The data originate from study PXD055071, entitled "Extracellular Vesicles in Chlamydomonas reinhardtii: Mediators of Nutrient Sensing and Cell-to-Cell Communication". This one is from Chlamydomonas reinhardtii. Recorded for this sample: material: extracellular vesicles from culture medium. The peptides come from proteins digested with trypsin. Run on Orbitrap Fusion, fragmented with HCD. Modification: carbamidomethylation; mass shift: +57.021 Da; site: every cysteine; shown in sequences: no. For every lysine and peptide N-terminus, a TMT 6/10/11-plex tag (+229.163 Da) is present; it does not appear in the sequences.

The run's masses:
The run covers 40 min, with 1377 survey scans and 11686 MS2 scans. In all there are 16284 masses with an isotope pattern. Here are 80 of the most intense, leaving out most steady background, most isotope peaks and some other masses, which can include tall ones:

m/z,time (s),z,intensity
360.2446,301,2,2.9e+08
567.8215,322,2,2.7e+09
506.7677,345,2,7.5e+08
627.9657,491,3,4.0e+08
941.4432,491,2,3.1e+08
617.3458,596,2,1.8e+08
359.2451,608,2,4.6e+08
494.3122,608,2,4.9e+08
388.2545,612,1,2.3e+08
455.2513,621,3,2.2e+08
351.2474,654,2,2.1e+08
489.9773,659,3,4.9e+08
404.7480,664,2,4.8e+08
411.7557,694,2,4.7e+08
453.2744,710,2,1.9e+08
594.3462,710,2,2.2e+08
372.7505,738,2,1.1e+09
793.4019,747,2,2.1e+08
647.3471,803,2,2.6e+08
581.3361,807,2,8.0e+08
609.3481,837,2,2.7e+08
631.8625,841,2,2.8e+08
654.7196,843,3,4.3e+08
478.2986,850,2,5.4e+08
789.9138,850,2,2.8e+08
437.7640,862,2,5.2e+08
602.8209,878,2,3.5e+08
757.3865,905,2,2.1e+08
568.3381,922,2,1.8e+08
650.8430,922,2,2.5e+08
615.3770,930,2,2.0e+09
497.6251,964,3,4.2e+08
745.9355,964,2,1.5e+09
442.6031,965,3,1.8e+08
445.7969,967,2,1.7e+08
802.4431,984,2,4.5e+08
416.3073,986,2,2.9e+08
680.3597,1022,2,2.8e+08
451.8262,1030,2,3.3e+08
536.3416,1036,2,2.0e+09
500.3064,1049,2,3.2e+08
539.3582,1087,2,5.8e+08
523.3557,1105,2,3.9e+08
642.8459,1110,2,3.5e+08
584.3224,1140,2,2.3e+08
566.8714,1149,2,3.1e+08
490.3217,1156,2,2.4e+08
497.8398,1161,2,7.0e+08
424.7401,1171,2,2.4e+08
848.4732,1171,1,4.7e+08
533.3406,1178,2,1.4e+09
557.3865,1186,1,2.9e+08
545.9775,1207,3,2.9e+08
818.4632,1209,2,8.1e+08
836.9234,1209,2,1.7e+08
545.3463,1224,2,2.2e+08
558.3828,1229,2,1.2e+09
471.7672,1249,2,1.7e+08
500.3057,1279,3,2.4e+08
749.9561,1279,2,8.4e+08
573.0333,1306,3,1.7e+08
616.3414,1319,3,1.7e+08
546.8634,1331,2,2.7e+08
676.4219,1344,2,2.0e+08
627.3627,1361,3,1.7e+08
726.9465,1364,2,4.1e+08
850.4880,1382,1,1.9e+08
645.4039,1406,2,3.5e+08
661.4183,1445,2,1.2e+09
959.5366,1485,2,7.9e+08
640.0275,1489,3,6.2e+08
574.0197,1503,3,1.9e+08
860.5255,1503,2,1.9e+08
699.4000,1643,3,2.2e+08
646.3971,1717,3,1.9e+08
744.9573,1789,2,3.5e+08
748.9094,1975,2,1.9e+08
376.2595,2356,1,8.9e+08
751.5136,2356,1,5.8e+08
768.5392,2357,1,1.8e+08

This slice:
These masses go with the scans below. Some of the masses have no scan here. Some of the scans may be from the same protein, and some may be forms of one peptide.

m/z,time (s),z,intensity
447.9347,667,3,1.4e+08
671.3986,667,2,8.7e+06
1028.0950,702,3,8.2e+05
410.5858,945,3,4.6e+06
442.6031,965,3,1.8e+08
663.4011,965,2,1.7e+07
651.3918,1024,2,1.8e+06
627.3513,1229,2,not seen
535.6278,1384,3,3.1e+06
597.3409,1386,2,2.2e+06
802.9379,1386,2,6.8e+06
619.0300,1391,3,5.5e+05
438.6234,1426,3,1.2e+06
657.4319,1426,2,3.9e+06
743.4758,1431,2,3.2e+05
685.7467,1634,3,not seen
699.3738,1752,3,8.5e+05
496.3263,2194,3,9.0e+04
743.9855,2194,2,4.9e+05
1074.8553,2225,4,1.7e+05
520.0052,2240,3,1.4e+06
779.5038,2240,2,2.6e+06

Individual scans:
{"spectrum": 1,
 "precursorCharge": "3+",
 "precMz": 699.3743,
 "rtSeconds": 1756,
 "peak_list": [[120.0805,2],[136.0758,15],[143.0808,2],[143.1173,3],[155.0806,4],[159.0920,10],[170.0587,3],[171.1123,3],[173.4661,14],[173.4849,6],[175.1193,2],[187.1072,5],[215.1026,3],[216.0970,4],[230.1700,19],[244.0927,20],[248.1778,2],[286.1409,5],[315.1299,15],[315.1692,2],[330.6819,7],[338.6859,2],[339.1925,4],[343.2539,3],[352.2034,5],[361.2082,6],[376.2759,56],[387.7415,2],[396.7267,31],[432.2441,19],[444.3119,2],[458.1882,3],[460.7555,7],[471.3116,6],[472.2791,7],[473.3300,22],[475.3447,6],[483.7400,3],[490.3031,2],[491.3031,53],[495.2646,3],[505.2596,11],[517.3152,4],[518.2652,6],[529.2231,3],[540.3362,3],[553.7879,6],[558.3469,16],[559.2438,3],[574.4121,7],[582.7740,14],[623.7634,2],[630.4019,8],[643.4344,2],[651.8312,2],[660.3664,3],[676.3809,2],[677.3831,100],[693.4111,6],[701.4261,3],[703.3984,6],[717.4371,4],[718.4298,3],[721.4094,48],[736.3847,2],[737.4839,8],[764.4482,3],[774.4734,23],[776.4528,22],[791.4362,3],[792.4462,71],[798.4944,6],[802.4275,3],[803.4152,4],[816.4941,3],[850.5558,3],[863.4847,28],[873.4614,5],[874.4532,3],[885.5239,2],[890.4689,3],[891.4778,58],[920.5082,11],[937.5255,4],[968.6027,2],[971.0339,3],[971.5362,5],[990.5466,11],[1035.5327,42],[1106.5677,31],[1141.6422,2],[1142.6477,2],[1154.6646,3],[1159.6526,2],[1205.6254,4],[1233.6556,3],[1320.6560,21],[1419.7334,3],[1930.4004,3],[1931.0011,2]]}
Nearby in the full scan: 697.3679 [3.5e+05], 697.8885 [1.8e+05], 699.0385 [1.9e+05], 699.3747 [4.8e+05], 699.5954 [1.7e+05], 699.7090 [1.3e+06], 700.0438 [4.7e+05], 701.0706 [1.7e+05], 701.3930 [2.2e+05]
Best candidate: LGASYAAGDAVDVWDK 99%
From: Uncharacterized protein (CHLRE_09g392867v5, A0A2K3DCH9)
Fragment assignments:
136.0758,Imm-Y
143.0808,AA internal
143.1173,AV-CO internal
159.0920,Imm-W
171.1123,AV internal
187.1072,VD-CO internal
215.1026,VD internal
216.0970,GAS internal
230.1700,tag ion
244.0927,AGD internal
286.1409,DAV internal
315.1299,AAGD internal
330.6819,y3-NH3++
339.1925,y3++
343.2539,b1
376.2759,y1
471.3116,b3
491.3031,y2
540.3362,b4-H2O
558.3469,b4
677.3831,y3
693.4111,a5
703.3984,b5-H2O
721.4094,b5
764.4482,a6
776.4528,y4
792.4462,b6
863.4847,b7
873.4614,y5-H2O
874.4532,y5-NH3
891.4778,y5
920.5082,b8
990.5466,y6
1035.5327,b9
1106.5677,b10
1320.6560,b12
1419.7334,b13

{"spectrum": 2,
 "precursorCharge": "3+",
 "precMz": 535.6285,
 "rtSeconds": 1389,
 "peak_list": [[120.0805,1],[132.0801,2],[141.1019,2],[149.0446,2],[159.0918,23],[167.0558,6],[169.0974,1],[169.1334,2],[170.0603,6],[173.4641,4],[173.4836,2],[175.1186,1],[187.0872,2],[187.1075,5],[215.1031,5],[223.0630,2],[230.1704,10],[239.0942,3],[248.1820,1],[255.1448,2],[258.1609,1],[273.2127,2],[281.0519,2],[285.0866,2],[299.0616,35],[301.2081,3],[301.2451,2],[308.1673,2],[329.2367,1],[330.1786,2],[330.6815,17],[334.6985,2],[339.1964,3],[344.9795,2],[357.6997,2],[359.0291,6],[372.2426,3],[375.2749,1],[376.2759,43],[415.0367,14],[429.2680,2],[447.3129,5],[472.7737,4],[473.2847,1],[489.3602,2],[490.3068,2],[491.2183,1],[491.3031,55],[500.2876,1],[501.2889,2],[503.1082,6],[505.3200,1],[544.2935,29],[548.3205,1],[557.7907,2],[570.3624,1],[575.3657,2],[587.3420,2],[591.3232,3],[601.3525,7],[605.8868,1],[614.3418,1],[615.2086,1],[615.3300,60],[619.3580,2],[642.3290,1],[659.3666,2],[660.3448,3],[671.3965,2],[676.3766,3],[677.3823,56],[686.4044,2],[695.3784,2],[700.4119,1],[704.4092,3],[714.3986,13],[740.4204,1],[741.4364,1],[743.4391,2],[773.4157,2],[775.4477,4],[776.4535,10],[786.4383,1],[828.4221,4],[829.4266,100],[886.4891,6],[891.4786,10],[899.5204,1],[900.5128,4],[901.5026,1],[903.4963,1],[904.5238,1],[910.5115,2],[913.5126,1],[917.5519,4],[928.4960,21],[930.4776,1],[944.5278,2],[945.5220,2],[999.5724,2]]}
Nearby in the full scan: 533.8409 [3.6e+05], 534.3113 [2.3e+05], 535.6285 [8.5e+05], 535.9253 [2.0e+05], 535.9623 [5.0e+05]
Compared with scan 1, this peptide measures about 491.24 Da lighter. The peaks in common include scan 1's y1, y2, y3, y3++, y4 and y5. Moved by the same mass: that scan's b6 to 301.2081 (b1 here), b7 to 372.2426 (b2 here), b8 to 429.2680 (b3 here), b9 to 544.2935 (b4 here), b10 to 615.3300 (b5 here).
Best candidate: AAGDAVDVWDK 99%
From: Uncharacterized protein (CHLRE_09g392867v5, A0A2K3DCH9)
Fragment assignments:
159.0918,Imm-W
187.1075,VD-CO internal
215.1031,VD internal
230.1704,tag ion
273.2127,a1
301.2081,b1
330.6815,y3-NH3++
339.1964,y3++
372.2426,b2
376.2759,y1
429.2680,b3
491.3031,y2
544.2935,b4
615.3300,b5
659.3666,y3-H2O
677.3823,y3
686.4044,a6
714.3986,b6
776.4535,y4
829.4266,b7
891.4786,y5
928.4960,b8

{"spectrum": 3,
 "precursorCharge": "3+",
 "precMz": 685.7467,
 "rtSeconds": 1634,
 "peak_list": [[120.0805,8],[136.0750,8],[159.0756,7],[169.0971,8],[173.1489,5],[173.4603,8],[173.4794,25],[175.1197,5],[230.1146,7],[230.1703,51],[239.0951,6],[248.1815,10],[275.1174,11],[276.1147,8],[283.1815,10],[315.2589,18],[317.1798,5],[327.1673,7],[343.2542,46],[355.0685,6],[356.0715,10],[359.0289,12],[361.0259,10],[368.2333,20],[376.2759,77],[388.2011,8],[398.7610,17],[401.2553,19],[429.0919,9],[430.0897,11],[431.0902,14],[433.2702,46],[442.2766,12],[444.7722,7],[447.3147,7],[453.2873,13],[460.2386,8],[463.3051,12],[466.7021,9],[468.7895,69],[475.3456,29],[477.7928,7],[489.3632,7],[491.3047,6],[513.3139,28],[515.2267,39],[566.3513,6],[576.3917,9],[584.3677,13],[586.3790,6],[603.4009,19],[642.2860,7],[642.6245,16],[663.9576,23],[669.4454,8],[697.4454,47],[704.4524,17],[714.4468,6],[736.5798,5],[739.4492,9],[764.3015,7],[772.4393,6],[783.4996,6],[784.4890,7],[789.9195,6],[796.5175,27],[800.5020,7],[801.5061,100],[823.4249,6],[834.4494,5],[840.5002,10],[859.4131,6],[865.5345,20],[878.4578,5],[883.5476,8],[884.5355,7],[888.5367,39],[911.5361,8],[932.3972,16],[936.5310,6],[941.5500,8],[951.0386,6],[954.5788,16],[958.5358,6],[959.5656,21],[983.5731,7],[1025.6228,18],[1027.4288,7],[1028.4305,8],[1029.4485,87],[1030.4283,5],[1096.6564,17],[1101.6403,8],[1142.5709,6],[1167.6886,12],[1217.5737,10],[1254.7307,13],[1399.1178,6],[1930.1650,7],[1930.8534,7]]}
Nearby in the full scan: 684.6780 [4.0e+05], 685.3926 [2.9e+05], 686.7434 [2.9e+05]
Best candidate: IGPSIVSAAAASPTQVK 99%
From: Uncharacterized protein (CHLRE_09g392867v5, A0A2K3DCH9)
Fragment assignments:
159.0756,SA internal
230.1146,TQ internal
230.1703,tag ion
315.2589,a1
327.1673,PTQ internal
343.2542,b1
376.2759,y1
401.2553,y5++
444.7722,y6++
475.3456,y2
566.3513,b4-H2O
584.3677,b4
586.3790,y3-NH3
603.4009,y3
697.4454,b5
704.4524,y4
783.4996,y5-H2O
796.5175,b6
801.5061,y5
865.5345,b7-H2O
883.5476,b7
888.5367,y6
954.5788,b8
959.5656,y7
1025.6228,b9
1096.6564,b10
1101.6403,y9
1167.6886,b11
1254.7307,b12

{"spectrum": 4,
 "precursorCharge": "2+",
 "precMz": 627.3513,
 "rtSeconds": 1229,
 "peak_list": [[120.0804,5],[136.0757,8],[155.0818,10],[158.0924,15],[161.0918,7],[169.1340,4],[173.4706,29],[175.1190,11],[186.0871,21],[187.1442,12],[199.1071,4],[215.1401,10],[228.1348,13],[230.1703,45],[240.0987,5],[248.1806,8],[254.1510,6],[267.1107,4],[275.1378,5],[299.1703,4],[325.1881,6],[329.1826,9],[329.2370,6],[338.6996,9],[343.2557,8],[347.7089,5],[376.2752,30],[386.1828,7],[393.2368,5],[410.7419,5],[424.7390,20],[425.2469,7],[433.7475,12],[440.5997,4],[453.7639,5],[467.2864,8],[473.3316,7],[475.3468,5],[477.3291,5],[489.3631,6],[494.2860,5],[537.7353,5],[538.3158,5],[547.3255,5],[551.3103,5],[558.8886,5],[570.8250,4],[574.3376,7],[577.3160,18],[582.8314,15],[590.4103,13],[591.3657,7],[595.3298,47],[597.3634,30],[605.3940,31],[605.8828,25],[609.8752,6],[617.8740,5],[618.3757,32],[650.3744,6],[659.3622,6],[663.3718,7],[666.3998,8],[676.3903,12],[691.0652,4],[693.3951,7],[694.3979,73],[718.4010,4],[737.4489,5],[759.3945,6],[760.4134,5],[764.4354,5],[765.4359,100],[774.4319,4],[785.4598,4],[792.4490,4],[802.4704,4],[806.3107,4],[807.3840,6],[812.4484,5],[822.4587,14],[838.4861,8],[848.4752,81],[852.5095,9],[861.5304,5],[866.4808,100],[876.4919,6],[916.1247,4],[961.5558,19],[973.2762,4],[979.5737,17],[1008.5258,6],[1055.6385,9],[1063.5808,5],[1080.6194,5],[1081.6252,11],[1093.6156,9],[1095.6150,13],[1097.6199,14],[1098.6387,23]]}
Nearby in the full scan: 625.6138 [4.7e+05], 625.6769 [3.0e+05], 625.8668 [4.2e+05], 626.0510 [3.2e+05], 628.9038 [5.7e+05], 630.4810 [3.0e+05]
Best candidate: YTTVATLNAA 99%
From: Uncharacterized protein (CHLRE_09g392867v5, A0A2K3DCH9)
Fragment assignments:
136.0757,Imm-Y
161.0918,y2
230.1703,tag ion
275.1378,y3
299.1703,LNA internal
329.1826,TLN internal
393.2368,b1
494.2860,b2
577.3160,b3-H2O
595.3298,b3
659.3622,y7
666.3998,a4
676.3903,b4-H2O
694.3979,b4
760.4134,y8
765.4359,b5
838.4861,a6
848.4752,b6-H2O
866.4808,b6
961.5558,b7-H2O
979.5737,b7
1093.6156,b8

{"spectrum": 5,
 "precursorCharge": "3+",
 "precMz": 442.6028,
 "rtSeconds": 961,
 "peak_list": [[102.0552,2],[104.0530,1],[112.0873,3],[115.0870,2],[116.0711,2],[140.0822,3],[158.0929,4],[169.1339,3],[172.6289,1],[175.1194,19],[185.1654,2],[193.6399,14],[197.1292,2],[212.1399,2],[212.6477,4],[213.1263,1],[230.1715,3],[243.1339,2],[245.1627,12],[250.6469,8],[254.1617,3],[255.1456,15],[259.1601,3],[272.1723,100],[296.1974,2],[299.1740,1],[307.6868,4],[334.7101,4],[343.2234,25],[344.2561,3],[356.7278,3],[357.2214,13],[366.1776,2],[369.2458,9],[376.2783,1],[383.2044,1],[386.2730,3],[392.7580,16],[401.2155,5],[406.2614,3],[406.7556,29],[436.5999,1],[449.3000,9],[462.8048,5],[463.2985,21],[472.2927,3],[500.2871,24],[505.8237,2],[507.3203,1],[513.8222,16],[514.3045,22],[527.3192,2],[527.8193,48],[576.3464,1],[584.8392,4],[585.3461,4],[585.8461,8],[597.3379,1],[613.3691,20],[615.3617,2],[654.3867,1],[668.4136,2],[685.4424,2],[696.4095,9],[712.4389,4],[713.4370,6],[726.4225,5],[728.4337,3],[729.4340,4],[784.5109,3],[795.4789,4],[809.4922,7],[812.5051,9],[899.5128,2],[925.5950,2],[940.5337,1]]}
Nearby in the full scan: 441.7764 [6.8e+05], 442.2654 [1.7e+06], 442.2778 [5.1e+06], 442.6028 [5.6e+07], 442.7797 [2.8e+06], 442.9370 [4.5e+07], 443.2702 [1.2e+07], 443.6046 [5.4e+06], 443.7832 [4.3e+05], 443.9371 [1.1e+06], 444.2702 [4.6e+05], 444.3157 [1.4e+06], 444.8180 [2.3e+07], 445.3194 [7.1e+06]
Best candidate: RMPVVIEPR 99%
From: Uncharacterized protein (CHLRE_09g392867v5, A0A2K3DCH9)
Fragment assignments:
102.0552,Imm-E
104.0530,Imm-M
112.0873,Imm-R-NH3
158.0929,y1-NH3
169.1339,PV-CO internal
175.1194,y1
193.6399,b1++
197.1292,PV internal
230.1715,tag ion
243.1339,IE internal
250.6469,b2-NH3++
254.1617,y2-H2O
255.1456,y2-NH3
259.1601,b2++
272.1723,y2
296.1974,PVV internal
299.1740,b3-NH3++
307.6868,b3++
357.2214,b4++
383.2044,y3-H2O
386.2730,b1
401.2155,y3
406.7556,b5++
436.5999,precursor-H2O+++
463.2985,b6++
500.2871,b2-NH3
514.3045,y4
527.8193,b7++
576.3464,b8++
597.3379,b3-NH3
613.3691,y5
685.4424,a4
696.4095,b4-NH3
712.4389,y6
713.4370,b4
784.5109,a5
795.4789,b5-NH3
809.4922,y7
812.5051,b5
925.5950,b6
940.5337,y8

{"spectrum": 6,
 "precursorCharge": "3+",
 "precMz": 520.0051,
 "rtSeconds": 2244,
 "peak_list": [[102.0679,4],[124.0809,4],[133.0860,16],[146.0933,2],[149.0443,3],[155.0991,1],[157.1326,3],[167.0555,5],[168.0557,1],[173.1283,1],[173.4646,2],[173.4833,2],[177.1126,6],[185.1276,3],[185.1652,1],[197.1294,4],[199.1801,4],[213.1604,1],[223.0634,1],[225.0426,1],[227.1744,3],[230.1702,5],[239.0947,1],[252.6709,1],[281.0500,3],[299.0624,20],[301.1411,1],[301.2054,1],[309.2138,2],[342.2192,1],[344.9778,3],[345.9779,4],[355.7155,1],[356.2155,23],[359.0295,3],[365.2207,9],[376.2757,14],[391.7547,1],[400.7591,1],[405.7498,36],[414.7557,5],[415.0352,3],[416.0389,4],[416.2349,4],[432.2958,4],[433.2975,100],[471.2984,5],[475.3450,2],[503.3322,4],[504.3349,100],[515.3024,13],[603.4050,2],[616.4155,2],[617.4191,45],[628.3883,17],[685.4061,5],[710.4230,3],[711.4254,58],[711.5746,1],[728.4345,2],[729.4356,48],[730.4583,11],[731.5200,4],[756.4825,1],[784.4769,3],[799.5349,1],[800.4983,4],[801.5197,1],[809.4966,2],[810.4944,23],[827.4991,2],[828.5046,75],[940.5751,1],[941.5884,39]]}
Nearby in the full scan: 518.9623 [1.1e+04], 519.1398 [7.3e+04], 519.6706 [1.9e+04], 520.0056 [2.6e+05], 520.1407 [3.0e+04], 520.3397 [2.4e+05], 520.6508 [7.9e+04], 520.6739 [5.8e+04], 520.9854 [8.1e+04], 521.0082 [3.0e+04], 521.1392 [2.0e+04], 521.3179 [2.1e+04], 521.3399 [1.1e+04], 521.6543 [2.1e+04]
Best candidate: ADVLTVLLAGK 99%
From: Uncharacterized protein (CHLRE_09g392867v5, A0A2K3DCH9)
Fragment assignments:
157.1326,LA-CO internal
185.1276,LA internal
185.1652,VL-CO internal
199.1801,LL-CO internal
213.1604,VL internal
227.1744,LL internal
230.1702,tag ion
252.6709,y3++
301.2054,b1
309.2138,y4++
376.2757,y1
416.2349,b2
433.2975,y2
504.3349,y3
515.3024,b3
617.4191,y4
628.3883,b4
711.4254,b5-H2O
729.4356,b5
810.4944,b6-H2O
828.5046,b6
941.5884,b7

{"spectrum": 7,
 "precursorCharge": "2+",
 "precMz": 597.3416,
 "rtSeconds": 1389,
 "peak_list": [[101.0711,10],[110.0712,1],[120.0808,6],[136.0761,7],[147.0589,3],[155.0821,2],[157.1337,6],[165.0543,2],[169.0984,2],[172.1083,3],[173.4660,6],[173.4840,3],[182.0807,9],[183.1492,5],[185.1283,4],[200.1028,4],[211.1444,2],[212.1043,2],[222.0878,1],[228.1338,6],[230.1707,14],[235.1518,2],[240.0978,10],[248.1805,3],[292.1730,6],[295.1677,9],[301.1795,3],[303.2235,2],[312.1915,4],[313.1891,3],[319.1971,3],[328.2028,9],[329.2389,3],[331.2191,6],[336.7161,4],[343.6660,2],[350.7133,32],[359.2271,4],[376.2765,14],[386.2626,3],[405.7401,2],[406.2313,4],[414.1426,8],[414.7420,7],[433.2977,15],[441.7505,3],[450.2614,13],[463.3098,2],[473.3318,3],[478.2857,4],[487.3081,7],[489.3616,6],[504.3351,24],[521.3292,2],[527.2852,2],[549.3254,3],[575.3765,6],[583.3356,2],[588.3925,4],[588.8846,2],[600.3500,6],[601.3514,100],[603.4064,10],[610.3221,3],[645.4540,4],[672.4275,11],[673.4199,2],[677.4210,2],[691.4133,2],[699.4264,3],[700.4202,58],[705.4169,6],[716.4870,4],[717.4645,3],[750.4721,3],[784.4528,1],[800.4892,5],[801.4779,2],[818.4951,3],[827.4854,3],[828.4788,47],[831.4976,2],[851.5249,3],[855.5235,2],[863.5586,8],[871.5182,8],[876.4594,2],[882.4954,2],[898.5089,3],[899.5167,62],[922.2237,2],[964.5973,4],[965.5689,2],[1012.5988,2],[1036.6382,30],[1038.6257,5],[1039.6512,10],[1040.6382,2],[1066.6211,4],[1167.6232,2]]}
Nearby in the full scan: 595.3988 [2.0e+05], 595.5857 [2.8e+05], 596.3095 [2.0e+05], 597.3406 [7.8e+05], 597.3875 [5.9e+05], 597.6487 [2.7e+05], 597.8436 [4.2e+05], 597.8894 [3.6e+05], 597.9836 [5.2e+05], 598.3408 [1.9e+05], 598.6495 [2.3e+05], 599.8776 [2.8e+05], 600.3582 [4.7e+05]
Best candidate: VGTNVQALY 99%
From: Uncharacterized protein (CHLRE_09g392867v5, A0A2K3DCH9)
Fragment assignments:
101.0711,Imm-Q
136.0761,Imm-Y
157.1337,AL-CO internal
172.1083,QA-CO internal
182.0807,y1
185.1283,AL internal
200.1028,QA internal
228.1338,VQ internal
230.1707,tag ion
295.1677,y2
313.1891,QAL internal
329.2389,b1
386.2626,b2
487.3081,b3
583.3356,b4-H2O
601.3514,b4
672.4275,a5
700.4202,b5
800.4892,a6
828.4788,b6
871.5182,a7
882.4954,b7-NH3
899.5167,b7
1012.5988,b8

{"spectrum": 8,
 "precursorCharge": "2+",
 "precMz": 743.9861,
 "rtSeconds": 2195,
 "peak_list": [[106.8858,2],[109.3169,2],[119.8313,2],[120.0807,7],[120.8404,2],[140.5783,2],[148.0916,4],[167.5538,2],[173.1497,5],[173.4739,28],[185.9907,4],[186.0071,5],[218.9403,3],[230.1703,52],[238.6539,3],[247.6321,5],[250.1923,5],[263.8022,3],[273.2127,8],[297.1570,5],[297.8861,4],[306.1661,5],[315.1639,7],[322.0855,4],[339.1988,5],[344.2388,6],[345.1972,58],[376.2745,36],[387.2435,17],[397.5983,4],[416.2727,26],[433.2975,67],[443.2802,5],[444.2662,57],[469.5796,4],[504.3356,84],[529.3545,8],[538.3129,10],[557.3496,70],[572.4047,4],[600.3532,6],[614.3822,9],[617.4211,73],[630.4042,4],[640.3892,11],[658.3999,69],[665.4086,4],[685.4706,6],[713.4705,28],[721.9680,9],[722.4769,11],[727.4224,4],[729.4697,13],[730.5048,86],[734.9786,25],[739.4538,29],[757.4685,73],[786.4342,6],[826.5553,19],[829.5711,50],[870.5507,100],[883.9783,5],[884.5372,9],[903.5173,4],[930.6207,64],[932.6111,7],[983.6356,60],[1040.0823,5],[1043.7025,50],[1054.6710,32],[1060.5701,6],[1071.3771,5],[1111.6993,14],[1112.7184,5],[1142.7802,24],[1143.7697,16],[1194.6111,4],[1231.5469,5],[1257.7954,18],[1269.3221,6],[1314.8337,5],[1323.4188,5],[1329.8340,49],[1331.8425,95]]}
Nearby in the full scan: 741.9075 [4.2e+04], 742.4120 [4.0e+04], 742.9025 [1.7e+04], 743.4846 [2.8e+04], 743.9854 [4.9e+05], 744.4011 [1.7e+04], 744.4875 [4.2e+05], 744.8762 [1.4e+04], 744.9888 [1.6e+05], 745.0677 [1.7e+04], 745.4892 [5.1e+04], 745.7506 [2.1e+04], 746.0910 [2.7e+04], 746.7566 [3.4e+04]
Relative to scan 6, this peptide measures about 71.04 Da lighter. The peaks in common include that scan's y1, y2, y3 and y4. Moved by the same mass: that scan's b2 to 345.1972 (b1 here), b3 to 444.2662 (b2 here), b4 to 557.3496 (b3 here), b5 to 658.3999 (b4 here), b6 to 757.4685 (b5 here).
Best candidate: DVLTVLLAGK 99%
From: Uncharacterized protein (CHLRE_09g392867v5, A0A2K3DCH9)
Fragment assignments:
230.1703,tag ion
345.1972,b1
376.2745,y1
416.2727,a2
433.2975,y2
444.2662,b2
504.3356,y3
529.3545,a3
557.3496,b3
617.4211,y4
630.4042,a4
640.3892,b4-H2O
658.3999,b4
713.4705,y5-NH3
729.4697,a5
730.5048,y5
734.9786,precursor-H2O++
739.4538,b5-H2O
757.4685,b5
829.5711,y6
870.5507,b6
930.6207,y7
983.6356,b7
1043.7025,y8
1054.6710,b8
1111.6993,b9
1142.7802,y9

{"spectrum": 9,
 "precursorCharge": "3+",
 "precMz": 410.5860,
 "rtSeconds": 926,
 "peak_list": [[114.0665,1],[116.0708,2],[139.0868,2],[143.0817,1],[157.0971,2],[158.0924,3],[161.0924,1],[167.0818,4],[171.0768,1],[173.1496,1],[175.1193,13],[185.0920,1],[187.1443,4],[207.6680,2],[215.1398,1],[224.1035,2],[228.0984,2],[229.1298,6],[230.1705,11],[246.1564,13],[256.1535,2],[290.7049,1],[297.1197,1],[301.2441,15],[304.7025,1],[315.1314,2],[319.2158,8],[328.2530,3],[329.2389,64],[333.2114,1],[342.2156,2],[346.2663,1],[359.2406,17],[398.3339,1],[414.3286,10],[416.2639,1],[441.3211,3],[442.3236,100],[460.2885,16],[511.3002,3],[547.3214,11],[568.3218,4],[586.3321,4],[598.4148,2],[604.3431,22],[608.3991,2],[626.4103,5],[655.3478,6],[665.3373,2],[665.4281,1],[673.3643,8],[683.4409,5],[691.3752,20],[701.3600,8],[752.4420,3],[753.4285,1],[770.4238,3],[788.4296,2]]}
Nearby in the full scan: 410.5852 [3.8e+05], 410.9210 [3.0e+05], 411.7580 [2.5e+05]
Best candidate: VIPSGSTIAR 99%
From: Uncharacterized protein (CHLRE_09g392867v5, A0A2K3DCH9)
Fragment assignments:
157.0971,PS-CO internal
158.0924,y1-NH3
167.0818,PS-H2O internal
175.1193,y1
185.0920,PS internal
187.1443,TI-CO internal
215.1398,TI internal
229.1298,y2-NH3
230.1705,tag ion
246.1564,y2
301.2441,a1
329.2389,b1
342.2156,y3-NH3
359.2406,y3
414.3286,a2
442.3236,b2
460.2885,y4
547.3214,y5
586.3321,y6-H2O
598.4148,a4
604.3431,y6
608.3991,b4-H2O
626.4103,b4
673.3643,y7-H2O
691.3752,y7
770.4238,y8-H2O
788.4296,y8

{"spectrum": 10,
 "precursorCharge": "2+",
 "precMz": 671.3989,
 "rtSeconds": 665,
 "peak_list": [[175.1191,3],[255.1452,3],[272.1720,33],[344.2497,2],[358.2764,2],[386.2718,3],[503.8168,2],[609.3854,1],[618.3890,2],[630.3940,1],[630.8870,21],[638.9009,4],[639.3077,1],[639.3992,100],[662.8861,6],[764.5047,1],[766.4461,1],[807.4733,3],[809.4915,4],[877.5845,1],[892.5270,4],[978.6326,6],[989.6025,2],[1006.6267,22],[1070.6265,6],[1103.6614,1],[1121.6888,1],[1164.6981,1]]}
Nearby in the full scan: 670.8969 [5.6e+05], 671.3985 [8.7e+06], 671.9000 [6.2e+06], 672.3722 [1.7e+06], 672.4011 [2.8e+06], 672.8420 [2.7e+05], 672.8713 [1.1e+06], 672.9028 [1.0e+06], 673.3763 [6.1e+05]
Against scan 5, the neutral mass is about 16.00 Da heavier. Recurring here: that scan's b1, y1, y2 and y7.
Best candidate: RM[Oxidation]PVVIEPR 99%
From: Uncharacterized protein (CHLRE_09g392867v5, A0A2K3DCH9)
Fragment assignments:
175.1191,y1
255.1452,y2-NH3
272.1720,y2
358.2764,a1
386.2718,b1
639.3992,precursor-CH4SO++
662.8861,precursor-NH3++
809.4915,y7
877.5845,b6-CH4SO
892.5270,y8-CH4SO
1006.6267,b7-CH4SO
1070.6265,b7

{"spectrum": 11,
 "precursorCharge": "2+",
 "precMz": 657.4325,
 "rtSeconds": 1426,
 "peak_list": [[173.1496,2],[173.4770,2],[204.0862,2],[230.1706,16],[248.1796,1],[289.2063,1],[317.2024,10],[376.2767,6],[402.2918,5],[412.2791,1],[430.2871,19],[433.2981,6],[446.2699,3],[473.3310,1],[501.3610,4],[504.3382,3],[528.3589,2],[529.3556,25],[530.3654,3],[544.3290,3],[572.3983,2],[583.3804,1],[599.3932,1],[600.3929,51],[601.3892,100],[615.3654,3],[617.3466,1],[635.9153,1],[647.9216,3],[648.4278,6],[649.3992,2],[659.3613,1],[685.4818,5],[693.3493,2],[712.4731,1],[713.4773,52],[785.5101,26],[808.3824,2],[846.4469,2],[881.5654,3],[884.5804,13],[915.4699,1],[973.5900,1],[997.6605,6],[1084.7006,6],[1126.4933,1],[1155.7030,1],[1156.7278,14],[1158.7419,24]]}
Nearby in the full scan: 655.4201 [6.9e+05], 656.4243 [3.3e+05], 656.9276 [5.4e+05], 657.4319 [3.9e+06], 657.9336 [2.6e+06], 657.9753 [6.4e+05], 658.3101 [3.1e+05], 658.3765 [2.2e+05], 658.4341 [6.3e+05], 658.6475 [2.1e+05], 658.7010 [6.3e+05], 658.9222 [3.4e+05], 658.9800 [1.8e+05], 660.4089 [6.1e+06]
Best candidate: SLVALPAGK 99%
From: Uncharacterized protein (CHLRE_09g392867v5, A0A2K3DCH9)
Fragment assignments:
230.1706,tag ion
289.2063,a1
317.2024,b1
376.2767,y1
402.2918,a2
412.2791,b2-H2O
430.2871,b2
433.2981,y2
501.3610,a3
504.3382,y3
529.3556,b3
572.3983,a4
583.3804,y4-H2O
600.3929,b4
601.3892,y4
648.4278,precursor-H2O++
685.4818,a5
713.4773,b5
785.5101,y6
881.5654,b7
884.5804,y7
997.6605,y8

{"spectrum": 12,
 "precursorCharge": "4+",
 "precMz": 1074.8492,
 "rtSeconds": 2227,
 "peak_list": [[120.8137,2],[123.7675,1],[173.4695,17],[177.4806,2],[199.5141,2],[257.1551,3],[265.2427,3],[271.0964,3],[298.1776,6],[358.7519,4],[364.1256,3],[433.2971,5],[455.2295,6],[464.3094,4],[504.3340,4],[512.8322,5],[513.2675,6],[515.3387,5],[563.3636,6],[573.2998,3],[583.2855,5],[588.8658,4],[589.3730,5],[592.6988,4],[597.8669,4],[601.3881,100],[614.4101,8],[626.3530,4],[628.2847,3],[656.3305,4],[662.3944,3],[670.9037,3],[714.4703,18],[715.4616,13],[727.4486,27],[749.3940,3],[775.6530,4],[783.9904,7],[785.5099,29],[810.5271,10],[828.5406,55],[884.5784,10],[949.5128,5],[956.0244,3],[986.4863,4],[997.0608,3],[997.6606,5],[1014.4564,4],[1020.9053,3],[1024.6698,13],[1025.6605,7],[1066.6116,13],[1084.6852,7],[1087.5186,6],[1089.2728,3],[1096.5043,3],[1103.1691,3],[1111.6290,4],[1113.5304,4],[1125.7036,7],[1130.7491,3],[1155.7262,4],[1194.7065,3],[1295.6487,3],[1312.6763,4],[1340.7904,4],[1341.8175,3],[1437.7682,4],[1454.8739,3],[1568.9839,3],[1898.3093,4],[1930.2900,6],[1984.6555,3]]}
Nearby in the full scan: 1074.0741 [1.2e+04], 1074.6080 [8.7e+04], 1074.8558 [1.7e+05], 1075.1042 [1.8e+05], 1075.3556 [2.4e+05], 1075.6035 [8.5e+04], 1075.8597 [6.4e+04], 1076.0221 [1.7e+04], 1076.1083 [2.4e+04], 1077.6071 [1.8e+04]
Best candidate: TIAVTLPVTSQLIDSTGTVISAPTQQQCASLVALPAGK picked at isotope +1 25% or TIAVTLPVTSQLIDSTGTVISAPTQQ[Deamidated]QCASLVALPAGK 20% or TIAVTLPVTSQLIDSTGTVISAPTQ[Deamidated]QQCASLVALPAGK 20% or TIAVTLPVTSQLIDSTGTVISAPTQQQ[Deamidated]CASLVALPAGK 20%
From: Uncharacterized protein (CHLRE_09g392867v5, A0A2K3DCH9)
Fragment assignments (best match):
298.1776,PVT internal
433.2971,y2
504.3340,y3
513.2675,PVTSQ internal
515.3387,b3
583.2855,PTQQQ internal
601.3881,y4
614.4101,b4
626.3530,PVTSQL internal
714.4703,y5
715.4616,b5
785.5099,y6
810.5271,b6-H2O
828.5406,b6
884.5784,y7
949.5128,y16++
997.6606,y8
1024.6698,b8
1084.6852,y9
1125.7036,b9
1155.7262,y10
1340.7904,b11

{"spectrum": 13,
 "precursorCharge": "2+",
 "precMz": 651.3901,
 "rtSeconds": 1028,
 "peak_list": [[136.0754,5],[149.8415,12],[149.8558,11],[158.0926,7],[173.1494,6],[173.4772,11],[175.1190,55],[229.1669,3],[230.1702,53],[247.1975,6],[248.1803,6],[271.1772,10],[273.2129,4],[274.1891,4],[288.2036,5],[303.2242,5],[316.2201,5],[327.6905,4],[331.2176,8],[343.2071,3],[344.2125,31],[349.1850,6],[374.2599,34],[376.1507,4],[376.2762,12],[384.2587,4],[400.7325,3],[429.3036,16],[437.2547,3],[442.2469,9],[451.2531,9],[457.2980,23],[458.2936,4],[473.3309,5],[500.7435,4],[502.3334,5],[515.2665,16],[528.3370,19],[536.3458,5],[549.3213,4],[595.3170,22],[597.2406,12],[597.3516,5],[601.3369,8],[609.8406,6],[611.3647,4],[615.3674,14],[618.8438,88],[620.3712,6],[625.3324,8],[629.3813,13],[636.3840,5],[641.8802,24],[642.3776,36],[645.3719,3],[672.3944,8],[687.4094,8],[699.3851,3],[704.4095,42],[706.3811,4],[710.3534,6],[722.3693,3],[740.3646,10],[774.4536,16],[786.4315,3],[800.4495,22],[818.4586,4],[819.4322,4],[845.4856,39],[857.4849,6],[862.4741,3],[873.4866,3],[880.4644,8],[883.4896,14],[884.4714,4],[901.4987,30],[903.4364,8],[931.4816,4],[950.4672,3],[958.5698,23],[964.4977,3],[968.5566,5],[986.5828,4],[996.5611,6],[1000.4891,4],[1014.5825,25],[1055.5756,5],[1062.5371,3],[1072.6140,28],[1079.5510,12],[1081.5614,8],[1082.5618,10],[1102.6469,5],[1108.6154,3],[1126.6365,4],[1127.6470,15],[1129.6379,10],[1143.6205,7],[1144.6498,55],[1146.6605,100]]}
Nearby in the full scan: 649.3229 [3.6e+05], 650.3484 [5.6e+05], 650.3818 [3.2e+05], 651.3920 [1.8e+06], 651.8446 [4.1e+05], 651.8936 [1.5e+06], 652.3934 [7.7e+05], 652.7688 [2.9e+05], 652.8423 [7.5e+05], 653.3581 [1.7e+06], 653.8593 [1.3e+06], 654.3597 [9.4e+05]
Best candidate: NIASGQTLLR 99%
From: Uncharacterized protein (CHLRE_09g392867v5, A0A2K3DCH9)
Fragment assignments:
158.0926,y1-NH3
175.1190,y1
230.1702,tag ion
271.1772,y2-NH3
288.2036,y2
316.2201,a1
344.2125,b1
384.2587,y3-NH3
429.3036,a2
457.2980,b2
502.3334,y4
528.3370,b3
597.3516,b4-H2O
615.3674,b4
642.3776,precursor-H2O++
672.3944,b5
687.4094,y6
774.4536,y7
800.4495,b6
845.4856,y8
883.4896,b7-H2O
884.4714,b7-NH3
901.4987,b7
958.5698,y9
986.5828,a8
996.5611,b8-H2O
1014.5825,b8
1127.6470,b9

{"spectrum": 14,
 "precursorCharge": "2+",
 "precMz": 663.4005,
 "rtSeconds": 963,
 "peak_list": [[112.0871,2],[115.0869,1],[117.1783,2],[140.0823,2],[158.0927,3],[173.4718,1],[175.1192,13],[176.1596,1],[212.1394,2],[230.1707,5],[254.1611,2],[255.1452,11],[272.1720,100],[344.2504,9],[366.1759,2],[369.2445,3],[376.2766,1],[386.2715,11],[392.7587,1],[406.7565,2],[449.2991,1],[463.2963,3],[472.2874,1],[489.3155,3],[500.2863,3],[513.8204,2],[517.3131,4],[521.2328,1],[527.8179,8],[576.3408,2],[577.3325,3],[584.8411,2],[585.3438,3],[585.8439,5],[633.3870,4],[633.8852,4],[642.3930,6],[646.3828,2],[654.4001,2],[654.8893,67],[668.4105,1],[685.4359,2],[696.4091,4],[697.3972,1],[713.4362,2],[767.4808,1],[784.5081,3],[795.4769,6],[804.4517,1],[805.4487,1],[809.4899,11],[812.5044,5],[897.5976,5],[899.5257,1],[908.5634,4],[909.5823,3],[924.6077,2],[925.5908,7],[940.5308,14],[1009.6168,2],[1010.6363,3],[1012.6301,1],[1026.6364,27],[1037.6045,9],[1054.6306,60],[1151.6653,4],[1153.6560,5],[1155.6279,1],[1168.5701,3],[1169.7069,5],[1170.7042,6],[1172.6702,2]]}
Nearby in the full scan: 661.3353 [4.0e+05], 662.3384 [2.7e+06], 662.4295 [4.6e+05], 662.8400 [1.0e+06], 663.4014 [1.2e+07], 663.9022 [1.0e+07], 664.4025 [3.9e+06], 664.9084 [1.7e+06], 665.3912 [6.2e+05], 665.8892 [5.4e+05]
The same neutral mass as scan 5, at another charge and at about the same time. Shared peaks include scan 5's b6, b6++, b7++, b8++, y1, y2, y7 and y8.
Best candidate: RMPVVIEPR 99%
From: Uncharacterized protein (CHLRE_09g392867v5, A0A2K3DCH9)
Fragment assignments:
112.0871,Imm-R-NH3
158.0927,y1-NH3
175.1192,y1
230.1707,tag ion
254.1611,y2-H2O
255.1452,y2-NH3
272.1720,y2
386.2715,b1
406.7565,b5++
463.2963,b6++
489.3155,a2
500.2863,b2-NH3
517.3131,b2
527.8179,b7++
576.3408,b8++
654.4001,precursor-H2O++
654.8893,precursor-NH3++
685.4359,a4
696.4091,b4-NH3
713.4362,b4
784.5081,a5
795.4769,b5-NH3
809.4899,y7
812.5044,b5
897.5976,a6
908.5634,b6-NH3
925.5908,b6
940.5308,y8
1026.6364,a7
1037.6045,b7-NH3
1054.6306,b7

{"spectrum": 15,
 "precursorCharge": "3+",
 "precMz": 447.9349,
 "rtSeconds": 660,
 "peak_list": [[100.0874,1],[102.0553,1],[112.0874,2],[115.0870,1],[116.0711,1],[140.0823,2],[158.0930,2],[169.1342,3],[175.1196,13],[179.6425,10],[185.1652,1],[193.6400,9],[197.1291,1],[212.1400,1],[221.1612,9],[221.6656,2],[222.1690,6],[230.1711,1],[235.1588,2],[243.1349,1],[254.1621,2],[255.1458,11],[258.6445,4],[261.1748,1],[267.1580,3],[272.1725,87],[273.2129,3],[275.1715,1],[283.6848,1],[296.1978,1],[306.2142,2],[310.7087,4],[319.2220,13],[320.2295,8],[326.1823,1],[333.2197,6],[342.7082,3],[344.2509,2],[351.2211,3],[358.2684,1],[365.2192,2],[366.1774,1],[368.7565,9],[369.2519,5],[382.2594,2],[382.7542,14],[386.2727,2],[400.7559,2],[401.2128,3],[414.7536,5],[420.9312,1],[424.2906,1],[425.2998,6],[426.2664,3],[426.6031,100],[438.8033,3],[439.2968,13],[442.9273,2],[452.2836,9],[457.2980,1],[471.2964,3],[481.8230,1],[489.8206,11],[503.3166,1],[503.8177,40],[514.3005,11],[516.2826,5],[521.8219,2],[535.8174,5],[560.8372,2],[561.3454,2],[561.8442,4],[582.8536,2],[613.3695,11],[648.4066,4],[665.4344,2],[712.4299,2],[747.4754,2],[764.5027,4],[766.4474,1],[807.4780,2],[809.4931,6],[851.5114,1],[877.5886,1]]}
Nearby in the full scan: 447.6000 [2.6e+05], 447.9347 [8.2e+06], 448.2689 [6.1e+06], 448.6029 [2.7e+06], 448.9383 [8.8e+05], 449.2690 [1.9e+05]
The same neutral mass as scan 10, at another charge and at about the same time. Shared peaks include scan 10's b1, y1, y2 and y7.
Best candidate: RM[Oxidation]PVVIEPR 99%
From: Uncharacterized protein (CHLRE_09g392867v5, A0A2K3DCH9)
Fragment assignments:
102.0553,Imm-E
112.0874,Imm-R-NH3
158.0930,y1-NH3
175.1196,y1
193.6400,b1++
230.1711,tag ion
254.1621,y2-H2O
255.1458,y2-NH3
258.6445,b2-NH3++
267.1580,b2++
272.1725,y2
296.1978,PVV internal
365.2192,b4++
386.2727,b1
401.2128,y3
414.7536,b5++
426.6031,precursor-CH4SO+++
471.2964,b6++
514.3005,y4
516.2826,b2-NH3
535.8174,b7++
613.3695,y5
665.4344,b4-CH4SO
764.5027,b5-CH4SO
809.4931,y7
877.5886,b6-CH4SO

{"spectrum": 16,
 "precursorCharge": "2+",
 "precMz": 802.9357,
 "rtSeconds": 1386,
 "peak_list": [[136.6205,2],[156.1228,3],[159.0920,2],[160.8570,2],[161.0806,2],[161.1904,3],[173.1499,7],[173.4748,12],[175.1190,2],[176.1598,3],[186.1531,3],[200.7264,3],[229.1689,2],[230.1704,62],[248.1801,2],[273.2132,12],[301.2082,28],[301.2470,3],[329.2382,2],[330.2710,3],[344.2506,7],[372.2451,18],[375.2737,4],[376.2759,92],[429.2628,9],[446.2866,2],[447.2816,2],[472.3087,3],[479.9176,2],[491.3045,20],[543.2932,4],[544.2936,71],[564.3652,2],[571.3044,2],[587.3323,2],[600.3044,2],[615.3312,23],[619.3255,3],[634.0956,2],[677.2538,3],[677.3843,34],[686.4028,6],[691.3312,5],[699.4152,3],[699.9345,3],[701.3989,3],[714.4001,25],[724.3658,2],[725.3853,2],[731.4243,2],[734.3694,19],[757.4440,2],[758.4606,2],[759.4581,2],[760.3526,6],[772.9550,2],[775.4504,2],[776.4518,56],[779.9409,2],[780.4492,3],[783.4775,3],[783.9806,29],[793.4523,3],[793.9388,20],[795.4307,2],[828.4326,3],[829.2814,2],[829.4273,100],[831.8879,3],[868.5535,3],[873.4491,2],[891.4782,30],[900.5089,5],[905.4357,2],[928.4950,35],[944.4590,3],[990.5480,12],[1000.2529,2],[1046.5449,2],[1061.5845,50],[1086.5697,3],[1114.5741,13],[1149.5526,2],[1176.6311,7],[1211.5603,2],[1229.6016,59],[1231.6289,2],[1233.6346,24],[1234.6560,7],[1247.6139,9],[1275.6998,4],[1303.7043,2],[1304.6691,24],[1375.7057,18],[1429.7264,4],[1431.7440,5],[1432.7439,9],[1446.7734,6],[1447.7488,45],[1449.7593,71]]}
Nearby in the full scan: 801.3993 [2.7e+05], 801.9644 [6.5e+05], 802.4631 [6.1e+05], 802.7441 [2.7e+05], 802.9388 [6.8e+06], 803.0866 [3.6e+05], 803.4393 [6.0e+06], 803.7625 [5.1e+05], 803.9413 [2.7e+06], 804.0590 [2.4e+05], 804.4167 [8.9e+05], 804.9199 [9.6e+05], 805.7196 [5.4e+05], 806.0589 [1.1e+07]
The same neutral mass as scan 2, at another charge and at about the same time. Recurring here: that scan's b6, b7, b8, y1, y2, y3, y4 and y5.
Best candidate: AAGDAVDVWDK 99%
From: Uncharacterized protein (CHLRE_09g392867v5, A0A2K3DCH9)
Fragment assignments:
159.0920,Imm-W
230.1704,tag ion
273.2132,a1
301.2082,b1
344.2506,a2
372.2451,b2
376.2759,y1
429.2628,b3
491.3045,y2
544.2936,b4
587.3323,a5
615.3312,b5
677.3843,y3
686.4028,a6
714.4001,b6
776.4518,y4
793.9388,precursor-H2O++
829.4273,b7
891.4782,y5
928.4950,b8
990.5480,y6
1061.5845,y7
1114.5741,b9
1229.6016,b10
1233.6346,y9
1304.6691,y10

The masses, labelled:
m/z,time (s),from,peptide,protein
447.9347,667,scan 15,RM[Oxidation]PVVIEPR,Uncharacterized protein (A0A2K3DCH9)
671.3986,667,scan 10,RM[Oxidation]PVVIEPR,Uncharacterized protein (A0A2K3DCH9)
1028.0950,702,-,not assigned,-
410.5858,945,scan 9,VIPSGSTIAR,Uncharacterized protein (A0A2K3DCH9)
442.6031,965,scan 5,RMPVVIEPR,Uncharacterized protein (A0A2K3DCH9)
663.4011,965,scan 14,RMPVVIEPR,Uncharacterized protein (A0A2K3DCH9)
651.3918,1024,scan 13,NIASGQTLLR,Uncharacterized protein (A0A2K3DCH9)
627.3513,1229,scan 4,YTTVATLNAA,Uncharacterized protein (A0A2K3DCH9)
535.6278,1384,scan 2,AAGDAVDVWDK,Uncharacterized protein (A0A2K3DCH9)
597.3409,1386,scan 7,VGTNVQALY,Uncharacterized protein (A0A2K3DCH9)
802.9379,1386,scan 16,AAGDAVDVWDK,Uncharacterized protein (A0A2K3DCH9)
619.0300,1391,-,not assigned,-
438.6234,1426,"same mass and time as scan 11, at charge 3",SLVALPAGK,Uncharacterized protein (A0A2K3DCH9)
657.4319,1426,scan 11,SLVALPAGK,Uncharacterized protein (A0A2K3DCH9)
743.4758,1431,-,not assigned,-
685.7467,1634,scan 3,IGPSIVSAAAASPTQVK,Uncharacterized protein (A0A2K3DCH9)
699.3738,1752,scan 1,LGASYAAGDAVDVWDK,Uncharacterized protein (A0A2K3DCH9)
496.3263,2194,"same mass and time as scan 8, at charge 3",DVLTVLLAGK,Uncharacterized protein (A0A2K3DCH9)
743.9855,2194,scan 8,DVLTVLLAGK,Uncharacterized protein (A0A2K3DCH9)
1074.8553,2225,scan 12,TIAVTLPVTSQLIDSTGTVISAPTQQQCASLVALPAGK picked at isotope +1 (uncertain),Uncharacterized protein (A0A2K3DCH9)
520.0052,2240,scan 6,ADVLTVLLAGK,Uncharacterized protein (A0A2K3DCH9)
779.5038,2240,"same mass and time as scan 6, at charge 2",ADVLTVLLAGK,Uncharacterized protein (A0A2K3DCH9)

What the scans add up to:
- Scans 1, 2, 3, 4, 5, 6, 7, 8, 9, 10, 11, 12, 13, 14, 15 and 16: 12 peptides of Uncharacterized protein (CHLRE_09g392867v5, A0A2K3DCH9). These scans cover residues 2630-2640, 2680-2695, 2711-2719, 2723-2731, 2742-2779, 2808-2817, 2898-2907, 2971-2980 and 2988-3004 of its 4389 residues.